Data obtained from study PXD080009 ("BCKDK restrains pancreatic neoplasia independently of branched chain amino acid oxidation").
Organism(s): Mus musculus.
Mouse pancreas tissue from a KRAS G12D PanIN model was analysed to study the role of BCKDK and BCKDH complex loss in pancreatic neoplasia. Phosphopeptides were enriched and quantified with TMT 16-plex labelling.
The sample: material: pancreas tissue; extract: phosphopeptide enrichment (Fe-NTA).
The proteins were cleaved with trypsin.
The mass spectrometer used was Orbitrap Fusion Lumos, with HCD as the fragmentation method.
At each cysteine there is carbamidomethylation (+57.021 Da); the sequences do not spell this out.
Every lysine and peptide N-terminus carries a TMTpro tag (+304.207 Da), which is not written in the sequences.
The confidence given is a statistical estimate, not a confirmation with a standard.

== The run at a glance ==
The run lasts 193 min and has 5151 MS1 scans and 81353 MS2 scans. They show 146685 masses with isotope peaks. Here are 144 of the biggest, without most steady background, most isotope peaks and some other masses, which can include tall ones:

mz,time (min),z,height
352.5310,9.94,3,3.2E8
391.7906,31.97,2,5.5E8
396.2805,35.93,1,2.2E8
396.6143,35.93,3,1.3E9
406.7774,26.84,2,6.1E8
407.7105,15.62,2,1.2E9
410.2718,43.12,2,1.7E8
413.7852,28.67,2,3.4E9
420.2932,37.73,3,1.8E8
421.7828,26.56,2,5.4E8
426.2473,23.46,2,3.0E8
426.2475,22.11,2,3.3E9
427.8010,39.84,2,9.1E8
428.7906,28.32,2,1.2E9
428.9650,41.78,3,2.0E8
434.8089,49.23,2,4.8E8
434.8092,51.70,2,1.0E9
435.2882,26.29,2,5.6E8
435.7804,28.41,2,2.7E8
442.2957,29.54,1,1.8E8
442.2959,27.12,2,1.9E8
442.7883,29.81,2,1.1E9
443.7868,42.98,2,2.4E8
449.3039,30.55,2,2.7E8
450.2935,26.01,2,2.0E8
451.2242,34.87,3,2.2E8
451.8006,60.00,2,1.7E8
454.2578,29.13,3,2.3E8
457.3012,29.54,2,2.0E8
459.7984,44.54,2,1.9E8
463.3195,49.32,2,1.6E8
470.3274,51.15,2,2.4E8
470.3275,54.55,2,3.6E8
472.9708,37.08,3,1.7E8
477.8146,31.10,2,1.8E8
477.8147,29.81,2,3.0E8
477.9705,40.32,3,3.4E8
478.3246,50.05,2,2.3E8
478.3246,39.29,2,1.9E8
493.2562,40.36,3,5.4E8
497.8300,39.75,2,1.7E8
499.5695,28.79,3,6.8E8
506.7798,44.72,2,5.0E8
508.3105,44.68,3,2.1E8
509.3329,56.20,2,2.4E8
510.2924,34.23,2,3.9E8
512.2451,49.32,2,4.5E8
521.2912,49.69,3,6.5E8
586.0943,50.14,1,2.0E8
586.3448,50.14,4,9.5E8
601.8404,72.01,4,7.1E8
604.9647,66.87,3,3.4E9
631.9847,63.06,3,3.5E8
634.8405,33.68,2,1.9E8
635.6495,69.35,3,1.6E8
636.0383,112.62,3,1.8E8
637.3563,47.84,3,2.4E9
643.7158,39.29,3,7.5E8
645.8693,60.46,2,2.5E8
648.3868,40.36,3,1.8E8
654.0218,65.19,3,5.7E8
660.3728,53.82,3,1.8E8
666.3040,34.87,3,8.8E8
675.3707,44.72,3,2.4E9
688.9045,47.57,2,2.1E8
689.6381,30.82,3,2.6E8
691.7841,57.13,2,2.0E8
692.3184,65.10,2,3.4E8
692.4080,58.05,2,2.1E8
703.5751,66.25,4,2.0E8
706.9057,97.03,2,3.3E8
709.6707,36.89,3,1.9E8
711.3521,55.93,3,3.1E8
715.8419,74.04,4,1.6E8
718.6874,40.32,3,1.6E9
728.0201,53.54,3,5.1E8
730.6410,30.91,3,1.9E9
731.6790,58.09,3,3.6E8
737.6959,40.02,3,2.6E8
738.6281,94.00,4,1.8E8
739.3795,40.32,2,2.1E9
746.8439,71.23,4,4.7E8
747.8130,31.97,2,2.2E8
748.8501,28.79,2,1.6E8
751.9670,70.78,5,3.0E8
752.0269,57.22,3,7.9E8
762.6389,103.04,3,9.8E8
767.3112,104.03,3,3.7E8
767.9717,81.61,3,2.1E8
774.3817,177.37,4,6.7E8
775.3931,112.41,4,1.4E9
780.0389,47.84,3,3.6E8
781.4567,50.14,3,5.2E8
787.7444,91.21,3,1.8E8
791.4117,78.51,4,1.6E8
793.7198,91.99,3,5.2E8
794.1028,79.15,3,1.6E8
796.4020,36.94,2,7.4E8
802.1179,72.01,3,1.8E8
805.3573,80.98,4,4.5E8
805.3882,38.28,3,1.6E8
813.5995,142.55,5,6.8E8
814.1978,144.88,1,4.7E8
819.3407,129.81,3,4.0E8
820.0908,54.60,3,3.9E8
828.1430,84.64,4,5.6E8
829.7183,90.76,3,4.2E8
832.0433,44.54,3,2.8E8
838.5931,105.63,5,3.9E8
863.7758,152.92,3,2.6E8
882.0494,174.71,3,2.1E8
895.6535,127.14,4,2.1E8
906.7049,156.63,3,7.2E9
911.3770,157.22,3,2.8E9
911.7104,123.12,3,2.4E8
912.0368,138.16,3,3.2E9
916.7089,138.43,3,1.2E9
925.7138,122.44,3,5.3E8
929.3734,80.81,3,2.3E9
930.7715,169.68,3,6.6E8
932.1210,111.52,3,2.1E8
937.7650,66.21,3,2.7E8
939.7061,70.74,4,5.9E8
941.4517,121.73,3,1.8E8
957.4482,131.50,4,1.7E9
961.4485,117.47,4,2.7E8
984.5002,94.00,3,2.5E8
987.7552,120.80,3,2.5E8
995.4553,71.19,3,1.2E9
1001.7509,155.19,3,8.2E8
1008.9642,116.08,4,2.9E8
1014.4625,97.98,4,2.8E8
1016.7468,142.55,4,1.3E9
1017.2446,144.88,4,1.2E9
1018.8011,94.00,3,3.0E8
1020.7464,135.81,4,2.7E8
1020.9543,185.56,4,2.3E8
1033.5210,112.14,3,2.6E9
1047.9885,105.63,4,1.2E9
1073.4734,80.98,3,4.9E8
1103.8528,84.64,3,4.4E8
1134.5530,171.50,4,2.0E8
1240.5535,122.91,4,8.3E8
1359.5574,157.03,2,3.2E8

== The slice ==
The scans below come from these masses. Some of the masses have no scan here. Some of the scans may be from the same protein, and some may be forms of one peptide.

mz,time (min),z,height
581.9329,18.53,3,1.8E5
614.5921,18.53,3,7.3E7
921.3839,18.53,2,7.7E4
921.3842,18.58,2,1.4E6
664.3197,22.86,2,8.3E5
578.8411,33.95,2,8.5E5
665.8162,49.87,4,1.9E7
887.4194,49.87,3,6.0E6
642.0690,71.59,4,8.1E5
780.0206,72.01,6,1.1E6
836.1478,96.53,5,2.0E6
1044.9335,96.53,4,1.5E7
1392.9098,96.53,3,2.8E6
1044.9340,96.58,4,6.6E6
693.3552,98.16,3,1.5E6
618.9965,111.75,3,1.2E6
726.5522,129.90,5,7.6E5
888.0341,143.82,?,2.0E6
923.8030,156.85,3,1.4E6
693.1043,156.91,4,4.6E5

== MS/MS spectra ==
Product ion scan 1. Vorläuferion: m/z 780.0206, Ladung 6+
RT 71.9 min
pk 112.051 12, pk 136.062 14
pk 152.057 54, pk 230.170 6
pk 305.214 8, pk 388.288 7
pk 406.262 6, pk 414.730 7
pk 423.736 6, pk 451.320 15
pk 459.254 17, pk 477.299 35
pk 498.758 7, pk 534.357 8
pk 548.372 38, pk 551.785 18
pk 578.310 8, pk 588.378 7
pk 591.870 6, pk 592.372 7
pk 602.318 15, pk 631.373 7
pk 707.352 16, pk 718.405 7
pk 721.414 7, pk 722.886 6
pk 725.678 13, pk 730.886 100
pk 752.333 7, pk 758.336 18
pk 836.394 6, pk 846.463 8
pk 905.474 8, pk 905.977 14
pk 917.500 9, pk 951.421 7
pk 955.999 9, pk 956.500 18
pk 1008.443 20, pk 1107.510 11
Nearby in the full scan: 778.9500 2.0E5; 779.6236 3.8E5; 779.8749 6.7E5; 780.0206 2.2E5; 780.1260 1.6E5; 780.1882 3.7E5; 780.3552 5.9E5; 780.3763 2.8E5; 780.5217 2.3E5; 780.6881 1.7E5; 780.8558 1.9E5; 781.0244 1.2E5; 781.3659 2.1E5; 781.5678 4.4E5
Assigned peaks: nothing assigned
Proposed sequence: no reliable match

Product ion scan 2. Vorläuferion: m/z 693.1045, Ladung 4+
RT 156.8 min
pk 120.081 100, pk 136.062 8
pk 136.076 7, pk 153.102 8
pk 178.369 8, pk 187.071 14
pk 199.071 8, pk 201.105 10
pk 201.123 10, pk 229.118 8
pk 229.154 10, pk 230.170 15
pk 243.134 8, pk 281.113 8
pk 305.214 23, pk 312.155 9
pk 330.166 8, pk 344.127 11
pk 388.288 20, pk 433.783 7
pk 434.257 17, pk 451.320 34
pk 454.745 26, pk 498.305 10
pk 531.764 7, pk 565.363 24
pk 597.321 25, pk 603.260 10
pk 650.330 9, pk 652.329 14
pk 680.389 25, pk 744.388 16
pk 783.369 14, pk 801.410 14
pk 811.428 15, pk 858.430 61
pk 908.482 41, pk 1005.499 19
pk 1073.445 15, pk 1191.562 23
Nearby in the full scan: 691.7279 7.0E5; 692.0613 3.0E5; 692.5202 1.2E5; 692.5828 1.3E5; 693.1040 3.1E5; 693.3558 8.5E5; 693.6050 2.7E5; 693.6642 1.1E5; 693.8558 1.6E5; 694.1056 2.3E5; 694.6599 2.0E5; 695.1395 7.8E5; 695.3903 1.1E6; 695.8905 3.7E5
Assigned peaks:
451.320	y1 +K
565.363	y2 +N
680.389	y3 +D
811.428	y4 +M
908.482	y5 +P
454.745	y5(2+)
434.257	b1 +E
597.321	b2 +Y
744.388	b3 +F
801.410	b4 +G
858.430	b5 +G
1005.499	b6 +F
1191.562	b8 +GE
187.071	internal-GE
201.123	internal-SI
229.118	internal-EV
243.134	internal-IE
312.155	internal-ESI-18
330.166	internal-ESI
344.127	internal-PMD
120.081	Imm-F
136.076	Imm-Y
305.214	cleaved tag
Proposed sequence: EYFGGFGEVESIELPMDNK (confident, 99%)
Source protein: Heterogeneous nuclear ribonucleoprotein D0 (Hnrnpd, Q60668)

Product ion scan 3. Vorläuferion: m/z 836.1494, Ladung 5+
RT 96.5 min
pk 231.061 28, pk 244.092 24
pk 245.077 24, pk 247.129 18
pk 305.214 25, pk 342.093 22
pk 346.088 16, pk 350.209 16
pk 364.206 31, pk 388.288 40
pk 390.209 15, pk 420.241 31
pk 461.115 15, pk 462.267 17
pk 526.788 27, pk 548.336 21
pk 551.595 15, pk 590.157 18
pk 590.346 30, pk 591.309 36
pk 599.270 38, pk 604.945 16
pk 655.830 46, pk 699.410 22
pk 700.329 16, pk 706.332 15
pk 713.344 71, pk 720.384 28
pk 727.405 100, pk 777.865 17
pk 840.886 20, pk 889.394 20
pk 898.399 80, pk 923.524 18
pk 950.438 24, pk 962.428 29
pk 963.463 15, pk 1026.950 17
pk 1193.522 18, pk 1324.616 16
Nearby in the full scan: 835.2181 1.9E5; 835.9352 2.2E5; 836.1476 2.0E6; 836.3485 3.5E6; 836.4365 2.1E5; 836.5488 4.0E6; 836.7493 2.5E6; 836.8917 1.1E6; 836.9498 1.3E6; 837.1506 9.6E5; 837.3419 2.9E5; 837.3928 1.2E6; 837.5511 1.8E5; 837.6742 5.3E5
Assigned peaks:
247.129	y2 +DI
1324.616	y9
420.241	b1 +D
590.346	b3 +LG
727.405	b4 +H
364.206	b4(2+)
923.524	b6 +PV
462.267	b6(2+)
526.788	b7(2+) +E
591.309	b8(2+) +E
655.830	b9(2+) +E
713.344	b10(2+) +D
777.865	b11(2+) +E
840.886	b13-98(2+)
898.399	b14-98(2+)
962.428	b15-98(2+)
1026.950	b16-98(2+)
699.410	a4
231.061	internal-DD
244.092	internal-DQ
245.077	internal-ED
346.088	internal-DDD
461.115	internal-DDDD
548.336	internal-DK
720.384	internal-DGDK
305.214	cleaved tag
Proposed sequence: DLGHPVEEEDES[+79.9663]GDQEDDDDEIDDGDKDQDI (confident, 99%)
Source protein: General vesicular transport factor p115 (Uso1, Q9Z1Z0)

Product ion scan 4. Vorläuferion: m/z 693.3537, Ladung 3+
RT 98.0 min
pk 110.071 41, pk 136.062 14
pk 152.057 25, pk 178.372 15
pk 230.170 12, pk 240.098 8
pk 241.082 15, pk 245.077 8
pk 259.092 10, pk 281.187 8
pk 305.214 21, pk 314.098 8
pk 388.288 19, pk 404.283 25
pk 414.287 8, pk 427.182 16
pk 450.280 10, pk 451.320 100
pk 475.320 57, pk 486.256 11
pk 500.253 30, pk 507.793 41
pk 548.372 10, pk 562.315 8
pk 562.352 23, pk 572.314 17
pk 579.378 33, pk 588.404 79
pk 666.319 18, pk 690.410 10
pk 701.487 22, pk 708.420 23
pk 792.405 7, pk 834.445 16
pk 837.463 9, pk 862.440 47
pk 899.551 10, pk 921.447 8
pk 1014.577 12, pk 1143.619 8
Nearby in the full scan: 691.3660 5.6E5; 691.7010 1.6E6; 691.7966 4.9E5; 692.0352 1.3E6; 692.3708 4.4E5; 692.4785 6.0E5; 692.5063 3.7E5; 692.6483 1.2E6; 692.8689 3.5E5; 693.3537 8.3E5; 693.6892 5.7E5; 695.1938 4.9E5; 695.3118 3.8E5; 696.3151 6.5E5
Assigned peaks:
451.320	y1 +K
579.378	y2 +Q
708.420	y3 +E
837.463	y4 +E
404.283	b1 +V
475.320	b2 +A
588.404	b3 +I
701.487	b4 +L
562.352	y2-17
690.410	y3-18
899.551	b6-98
1014.577	b7-98
1143.619	b8-98
241.082	internal-EE-18
245.077	internal-DE
259.092	internal-EE
305.214	cleaved tag
Proposed sequence: VAILT[+79.9663]DDEEEQK (confident, 99%)
Source protein: Isoform 2 of Major facilitator superfamily domain-containing protein 6 (Mfsd6, Q8CBH5-2) (or a close relative)

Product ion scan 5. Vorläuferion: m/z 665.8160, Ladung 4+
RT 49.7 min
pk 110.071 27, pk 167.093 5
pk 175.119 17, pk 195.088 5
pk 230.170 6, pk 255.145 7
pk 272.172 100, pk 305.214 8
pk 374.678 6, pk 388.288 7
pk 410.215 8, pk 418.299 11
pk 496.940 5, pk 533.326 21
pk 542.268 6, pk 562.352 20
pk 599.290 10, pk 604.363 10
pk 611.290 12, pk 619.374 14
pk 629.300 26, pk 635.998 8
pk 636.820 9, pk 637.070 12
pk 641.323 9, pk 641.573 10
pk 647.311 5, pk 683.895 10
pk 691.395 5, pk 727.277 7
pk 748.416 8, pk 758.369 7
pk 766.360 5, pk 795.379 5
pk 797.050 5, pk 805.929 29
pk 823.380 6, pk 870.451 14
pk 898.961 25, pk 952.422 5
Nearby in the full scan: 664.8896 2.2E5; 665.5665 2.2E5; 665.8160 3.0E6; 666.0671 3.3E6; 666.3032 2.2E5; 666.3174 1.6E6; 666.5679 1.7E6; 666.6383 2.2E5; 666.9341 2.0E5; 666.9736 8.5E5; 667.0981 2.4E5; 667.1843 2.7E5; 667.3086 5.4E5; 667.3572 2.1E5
Assigned peaks:
175.119	y1 +R
272.172	y2 +P
727.277	y6
418.299	b1 +I
533.326	b2 +D
604.363	b3 +A
691.395	b4 +S
562.352	b5(2+) +K
619.374	b6(2+) +N
683.895	b7(2+) +E
748.416	b8(2+) +E
805.929	b9(2+) +D
870.451	b10(2+) +E
898.961	b11(2+) +G
255.145	y2-17
542.268	y5-98
629.300	y6-98
766.360	y7-98
823.380	y8-98
952.422	y9-98
641.323	precursor-98(4+)
167.093	internal-GH-28
195.088	internal-GH
110.071	Imm-H
305.214	cleaved tag
641.573	precursor-98(4+) isotope
Proposed sequence: IDASKNEEDEGHSNSS[+79.9663]PR (probable, 90%); alternatively IDASKNEEDEGHSNS[+79.9663]SPR (unlikely, 5%)
Localization is not certain.
Source protein: Heterogeneous nuclear ribonucleoprotein D0 (Hnrnpd, Q60668)

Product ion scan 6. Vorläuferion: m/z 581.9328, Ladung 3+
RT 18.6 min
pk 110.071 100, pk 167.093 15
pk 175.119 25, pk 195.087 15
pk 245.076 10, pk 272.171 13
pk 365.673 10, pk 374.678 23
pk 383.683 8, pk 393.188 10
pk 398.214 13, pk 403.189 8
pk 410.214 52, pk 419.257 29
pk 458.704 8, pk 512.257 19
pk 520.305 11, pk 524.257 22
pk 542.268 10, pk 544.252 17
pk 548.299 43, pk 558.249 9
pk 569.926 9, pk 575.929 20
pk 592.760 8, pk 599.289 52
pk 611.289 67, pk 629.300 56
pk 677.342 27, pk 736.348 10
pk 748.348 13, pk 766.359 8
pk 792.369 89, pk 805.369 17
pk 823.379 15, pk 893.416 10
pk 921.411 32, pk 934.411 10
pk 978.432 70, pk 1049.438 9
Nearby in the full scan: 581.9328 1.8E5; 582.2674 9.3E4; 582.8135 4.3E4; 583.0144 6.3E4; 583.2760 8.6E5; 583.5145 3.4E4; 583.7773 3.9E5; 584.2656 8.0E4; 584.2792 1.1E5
Assigned peaks:
175.119	y1 +R
272.171	y2 +P
542.268	y5 +NSS[-18.0106]
629.300	y6 +S
766.359	y7 +H
383.683	y7(2+)
823.379	y8 +G
419.257	b1 +N
548.299	b2 +E
677.342	b3 +E
792.369	b4 +D
921.411	b5 +E
978.432	b6 +G
558.249	b7(2+) +H
410.214	y4-18
524.257	y5-18
611.289	y6-18
748.348	y7-18
374.678	y7-18(2+)
805.369	y8-18
403.189	y8-18(2+)
934.411	y9-18
1049.438	y10-18
592.760	b8-18(2+)
520.305	a2
893.416	a5
575.929	precursor-18(3+)
167.093	internal-GH-28
195.087	internal-GH
245.076	internal-ED
110.071	Imm-H
Proposed sequence: NEEDEGHSNSS[-18.0106]PR (possible, 40%); alternatively NEEDEGHSNS[-18.0106]SPR (possible, 40%); alternatively NEEDEGHS[-18.0106]NSSPR (unlikely, 10%)
Localization is not certain.
Source protein: Heterogeneous nuclear ribonucleoprotein D0 (Hnrnpd, Q60668)

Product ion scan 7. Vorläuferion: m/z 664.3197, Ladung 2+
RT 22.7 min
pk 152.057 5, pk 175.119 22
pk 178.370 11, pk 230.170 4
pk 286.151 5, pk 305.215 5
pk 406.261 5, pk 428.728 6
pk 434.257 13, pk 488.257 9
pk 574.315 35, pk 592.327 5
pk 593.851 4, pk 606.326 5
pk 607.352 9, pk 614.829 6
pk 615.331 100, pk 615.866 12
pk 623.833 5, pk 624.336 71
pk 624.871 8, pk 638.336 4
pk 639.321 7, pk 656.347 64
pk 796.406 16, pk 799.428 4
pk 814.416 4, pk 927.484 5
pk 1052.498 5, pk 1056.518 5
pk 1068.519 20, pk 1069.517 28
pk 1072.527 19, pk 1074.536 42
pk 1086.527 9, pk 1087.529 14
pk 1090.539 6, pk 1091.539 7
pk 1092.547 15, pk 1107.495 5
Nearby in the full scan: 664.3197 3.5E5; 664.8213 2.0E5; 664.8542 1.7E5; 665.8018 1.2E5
Assigned peaks:
175.119	y1 +R
488.257	y5
656.347	y7 +PA
434.257	b1 +E
286.151	y2-17
639.321	y7-17
796.406	y9-98
574.315	b3-98
799.428	b6-98
927.484	b8-98
406.261	a1
615.331	precursor-98(2+)
305.215	cleaved tag
Proposed sequence: EAS[+79.9663]PAGGAQR (confident, 99%)
Source protein: Isoform 2 of Major facilitator superfamily domain-containing protein 6 (Mfsd6, Q8CBH5-2) (or a close relative)

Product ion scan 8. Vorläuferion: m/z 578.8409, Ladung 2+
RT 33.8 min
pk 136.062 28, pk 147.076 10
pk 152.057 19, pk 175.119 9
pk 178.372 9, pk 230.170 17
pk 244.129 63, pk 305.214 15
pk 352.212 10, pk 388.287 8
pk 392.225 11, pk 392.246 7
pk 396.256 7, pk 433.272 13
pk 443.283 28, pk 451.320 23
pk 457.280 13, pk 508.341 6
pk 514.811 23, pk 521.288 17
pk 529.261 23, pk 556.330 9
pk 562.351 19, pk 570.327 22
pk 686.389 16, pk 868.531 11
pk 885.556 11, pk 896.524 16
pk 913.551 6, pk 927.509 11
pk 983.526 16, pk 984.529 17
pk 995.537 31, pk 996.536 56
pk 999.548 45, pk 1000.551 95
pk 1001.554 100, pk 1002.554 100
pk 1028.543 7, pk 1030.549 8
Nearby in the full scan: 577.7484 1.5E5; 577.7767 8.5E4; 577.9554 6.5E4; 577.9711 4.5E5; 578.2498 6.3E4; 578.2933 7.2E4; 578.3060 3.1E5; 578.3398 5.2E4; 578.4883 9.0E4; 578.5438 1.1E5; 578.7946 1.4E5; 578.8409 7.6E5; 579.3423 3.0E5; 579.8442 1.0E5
Assigned peaks:
147.076	y1 +Q
244.129	y2 +P
433.272	b1 +Q
913.551	b5
457.280	b5(2+)
686.389	b3-17
392.225	b4-17(2+)
896.524	b5-17
885.556	a5
570.327	precursor-17(2+)
305.214	cleaved tag
Proposed sequence: QNRPIPQ (probable, 85%); alternatively another sequence or form (unlikely, 15%)
Source protein: Large ribosomal subunit protein eL39 (Rpl39, P62892) (or a close relative)

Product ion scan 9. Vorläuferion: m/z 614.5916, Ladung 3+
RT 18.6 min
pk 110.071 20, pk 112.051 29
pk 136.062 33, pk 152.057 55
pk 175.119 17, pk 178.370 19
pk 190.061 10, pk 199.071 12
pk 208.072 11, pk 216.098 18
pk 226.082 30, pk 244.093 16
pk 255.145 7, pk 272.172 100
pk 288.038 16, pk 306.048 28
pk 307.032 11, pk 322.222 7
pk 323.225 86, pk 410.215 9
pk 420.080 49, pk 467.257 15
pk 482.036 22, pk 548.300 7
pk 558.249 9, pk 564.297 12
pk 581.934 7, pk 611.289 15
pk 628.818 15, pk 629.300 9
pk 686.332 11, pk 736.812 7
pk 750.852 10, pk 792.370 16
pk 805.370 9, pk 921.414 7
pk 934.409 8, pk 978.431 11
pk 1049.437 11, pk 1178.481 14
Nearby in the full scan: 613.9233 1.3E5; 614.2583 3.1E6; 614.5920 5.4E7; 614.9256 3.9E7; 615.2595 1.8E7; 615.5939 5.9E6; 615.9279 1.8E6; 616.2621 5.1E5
Assigned peaks:
175.119	y1 +R
272.172	y2 +P
548.300	b2 +NE
792.370	b4 +ED
921.414	b5 +E
978.431	b6 +G
558.249	b7(2+) +H
255.145	y2-17
629.300	y6-98
736.812	b11-98(2+)
581.934	precursor-98(3+)
110.071	Imm-H
Proposed sequence: NEEDEGHSNSS[+79.9663]PR (probable, 85%); alternatively NEEDEGHSNS[+79.9663]SPR (unlikely, 5%); alternatively NEEDEGHS[+79.9663]NSSPR (unlikely, 5%)
Localization is not certain.
Source protein: Heterogeneous nuclear ribonucleoprotein D0 (Hnrnpd, Q60668)

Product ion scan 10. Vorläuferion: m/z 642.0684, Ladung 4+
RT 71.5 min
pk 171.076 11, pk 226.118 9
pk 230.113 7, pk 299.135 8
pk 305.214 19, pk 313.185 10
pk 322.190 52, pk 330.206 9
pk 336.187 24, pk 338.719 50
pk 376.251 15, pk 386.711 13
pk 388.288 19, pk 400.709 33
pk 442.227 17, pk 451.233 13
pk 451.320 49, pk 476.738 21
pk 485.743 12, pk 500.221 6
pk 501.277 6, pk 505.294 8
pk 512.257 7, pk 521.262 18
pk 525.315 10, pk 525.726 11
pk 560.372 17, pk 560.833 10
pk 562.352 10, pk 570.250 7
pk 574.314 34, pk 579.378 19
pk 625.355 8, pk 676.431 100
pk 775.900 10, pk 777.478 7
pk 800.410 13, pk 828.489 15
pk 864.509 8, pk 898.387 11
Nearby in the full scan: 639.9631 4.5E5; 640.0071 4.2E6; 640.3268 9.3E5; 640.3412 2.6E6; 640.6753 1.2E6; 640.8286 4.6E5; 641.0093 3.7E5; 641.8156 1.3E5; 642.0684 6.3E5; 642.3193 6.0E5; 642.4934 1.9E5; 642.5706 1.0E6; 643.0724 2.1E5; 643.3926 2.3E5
Assigned peaks:
451.320	y1 +K
579.378	y2 +Q
676.431	y3 +P
338.719	y3(2+)
777.478	y4 +T
864.509	y5 +S
376.251	b1 +A
505.294	b2 +E
898.387	b5 +S[+79.9663]PE
562.352	y2-17
330.206	y3-17(2+)
574.314	b3-98
800.410	b5-98
226.118	internal-PQ
230.113	internal-TQ
305.214	cleaved tag
Proposed sequence: AES[+79.9663]PETSAVESTQSTPQK (confident, 99%)
Source protein: Sister chromatid cohesion protein PDS5 homolog B (Pds5b, Q4VA53)

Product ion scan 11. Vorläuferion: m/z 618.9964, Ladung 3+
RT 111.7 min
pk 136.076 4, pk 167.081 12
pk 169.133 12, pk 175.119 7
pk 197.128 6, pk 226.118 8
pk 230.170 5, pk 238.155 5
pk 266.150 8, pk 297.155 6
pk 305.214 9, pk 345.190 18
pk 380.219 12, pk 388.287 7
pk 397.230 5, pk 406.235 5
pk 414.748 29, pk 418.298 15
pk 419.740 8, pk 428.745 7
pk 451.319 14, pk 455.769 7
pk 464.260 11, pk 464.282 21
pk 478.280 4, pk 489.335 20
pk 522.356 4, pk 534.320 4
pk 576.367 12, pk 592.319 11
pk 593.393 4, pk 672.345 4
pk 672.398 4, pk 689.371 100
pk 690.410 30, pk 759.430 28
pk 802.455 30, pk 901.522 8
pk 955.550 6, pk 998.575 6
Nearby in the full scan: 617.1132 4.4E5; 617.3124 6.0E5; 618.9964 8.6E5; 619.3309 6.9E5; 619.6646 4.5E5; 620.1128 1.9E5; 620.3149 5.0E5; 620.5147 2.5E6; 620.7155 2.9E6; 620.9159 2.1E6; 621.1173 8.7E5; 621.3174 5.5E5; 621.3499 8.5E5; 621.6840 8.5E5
Assigned peaks:
175.119	y1 +R
464.260	y4 +AFA
592.319	y5 +Q
689.371	y6 +P
345.190	y6(2+)
802.455	y7 +L
901.522	y8 +V
998.575	y9 +P
418.298	b1 +L
489.335	b2 +A
576.367	b3 +S
690.410	b4 +N
672.345	y6-17
672.398	b4-18
759.430	b5-98
955.550	b7-98
169.133	internal-PV-28
197.128	internal-PV
226.118	internal-PQ
297.155	internal-PQA
305.214	cleaved tag
Proposed sequence: LASNS[+79.9663]PVLPQAFAR (confident, 99%)
Source protein: 26S proteasome non-ATPase regulatory subunit 9 (Psmd9, Q9CR00)

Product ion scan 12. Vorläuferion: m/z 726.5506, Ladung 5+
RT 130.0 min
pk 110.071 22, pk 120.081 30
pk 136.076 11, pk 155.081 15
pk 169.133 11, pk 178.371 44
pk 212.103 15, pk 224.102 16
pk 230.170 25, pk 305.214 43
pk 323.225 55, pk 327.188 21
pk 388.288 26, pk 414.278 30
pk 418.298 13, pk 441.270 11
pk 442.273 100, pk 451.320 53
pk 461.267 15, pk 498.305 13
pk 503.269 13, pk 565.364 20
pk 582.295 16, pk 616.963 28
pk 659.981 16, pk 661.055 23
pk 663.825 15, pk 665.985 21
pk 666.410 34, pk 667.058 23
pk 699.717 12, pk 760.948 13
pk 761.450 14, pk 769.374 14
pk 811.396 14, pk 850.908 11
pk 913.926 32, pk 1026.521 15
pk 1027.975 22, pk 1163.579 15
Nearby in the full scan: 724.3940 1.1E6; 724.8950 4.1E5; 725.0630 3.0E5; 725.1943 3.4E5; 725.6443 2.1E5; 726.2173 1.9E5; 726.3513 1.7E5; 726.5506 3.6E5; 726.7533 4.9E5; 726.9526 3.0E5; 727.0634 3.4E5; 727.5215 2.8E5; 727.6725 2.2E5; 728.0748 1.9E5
Assigned peaks:
451.320	y1 +K
565.364	y2 +N
666.410	y3 +T
1026.521	b6
1163.579	b7 +H
582.295	b7(2+)
663.825	b8(2+) +Y
769.374	b11(2+) +PGG
850.908	b12(2+) +Y
913.926	b14-98(2+)
1027.975	b16-98(2+)
212.103	internal-PGG
110.071	Imm-H
136.076	Imm-Y
305.214	cleaved tag
Proposed sequence: AYEQVMHYPGGYGS[+79.9663]PMPGSLAMGPVTNK selected as M+1 (probable, 90%)
Source protein: Hepatocyte nuclear factor 3-beta (Foxa2, P35583)

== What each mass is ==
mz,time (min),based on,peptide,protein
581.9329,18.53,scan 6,NEEDEGHSNSS[-18.0106]PR (site uncertain),Hnrnpd
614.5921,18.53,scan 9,NEEDEGHSNSS[+79.9663]PR (site uncertain),Hnrnpd
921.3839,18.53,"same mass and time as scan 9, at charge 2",NEEDEGHSNSS[+79.9663]PR (site uncertain),Hnrnpd
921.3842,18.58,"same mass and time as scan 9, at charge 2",NEEDEGHSNSS[+79.9663]PR (site uncertain),Hnrnpd
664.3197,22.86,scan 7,EAS[+79.9663]PAGGAQR,Mfsd6 (or a close relative)
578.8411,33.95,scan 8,QNRPIPQ,Rpl39 (or a close relative)
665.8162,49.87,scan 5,IDASKNEEDEGHSNSS[+79.9663]PR (site uncertain),Hnrnpd
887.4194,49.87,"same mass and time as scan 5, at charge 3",IDASKNEEDEGHSNSS[+79.9663]PR (site uncertain),Hnrnpd
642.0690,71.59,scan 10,AES[+79.9663]PETSAVESTQSTPQK,Pds5b
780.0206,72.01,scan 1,no label,-
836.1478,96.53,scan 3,DLGHPVEEEDES[+79.9663]GDQEDDDDEIDDGDKDQDI,Uso1
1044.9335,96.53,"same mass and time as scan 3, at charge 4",DLGHPVEEEDES[+79.9663]GDQEDDDDEIDDGDKDQDI,Uso1
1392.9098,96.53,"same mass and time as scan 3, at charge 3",DLGHPVEEEDES[+79.9663]GDQEDDDDEIDDGDKDQDI,Uso1
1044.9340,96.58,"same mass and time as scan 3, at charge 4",DLGHPVEEEDES[+79.9663]GDQEDDDDEIDDGDKDQDI,Uso1
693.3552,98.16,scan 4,VAILT[+79.9663]DDEEEQK,Mfsd6 (or a close relative)
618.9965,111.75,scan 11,LASNS[+79.9663]PVLPQAFAR,Psmd9
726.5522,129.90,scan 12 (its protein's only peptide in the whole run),AYEQVMHYPGGYGS[+79.9663]PMPGSLAMGPVTNK selected as M+1,Foxa2 (rests on one peptide)
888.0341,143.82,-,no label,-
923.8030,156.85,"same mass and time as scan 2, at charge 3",EYFGGFGEVESIELPMDNK,Hnrnpd
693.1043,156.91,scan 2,EYFGGFGEVESIELPMDNK,Hnrnpd

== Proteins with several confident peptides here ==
- Scans 2, 5, 6 and 9: 3 peptides of Heterogeneous nuclear ribonucleoprotein D0 (Hnrnpd, Q60668). These scans cover residues 68-85 and 200-218 of its 355 residues.
- Scans 4 and 7: 2 peptides of Isoform 2 of Major facilitator superfamily domain-containing protein 6 (Mfsd6, Q8CBH5-2). These scans cover residues 7-18 and 734-743 of its 774 residues. Each could also come from a close relative.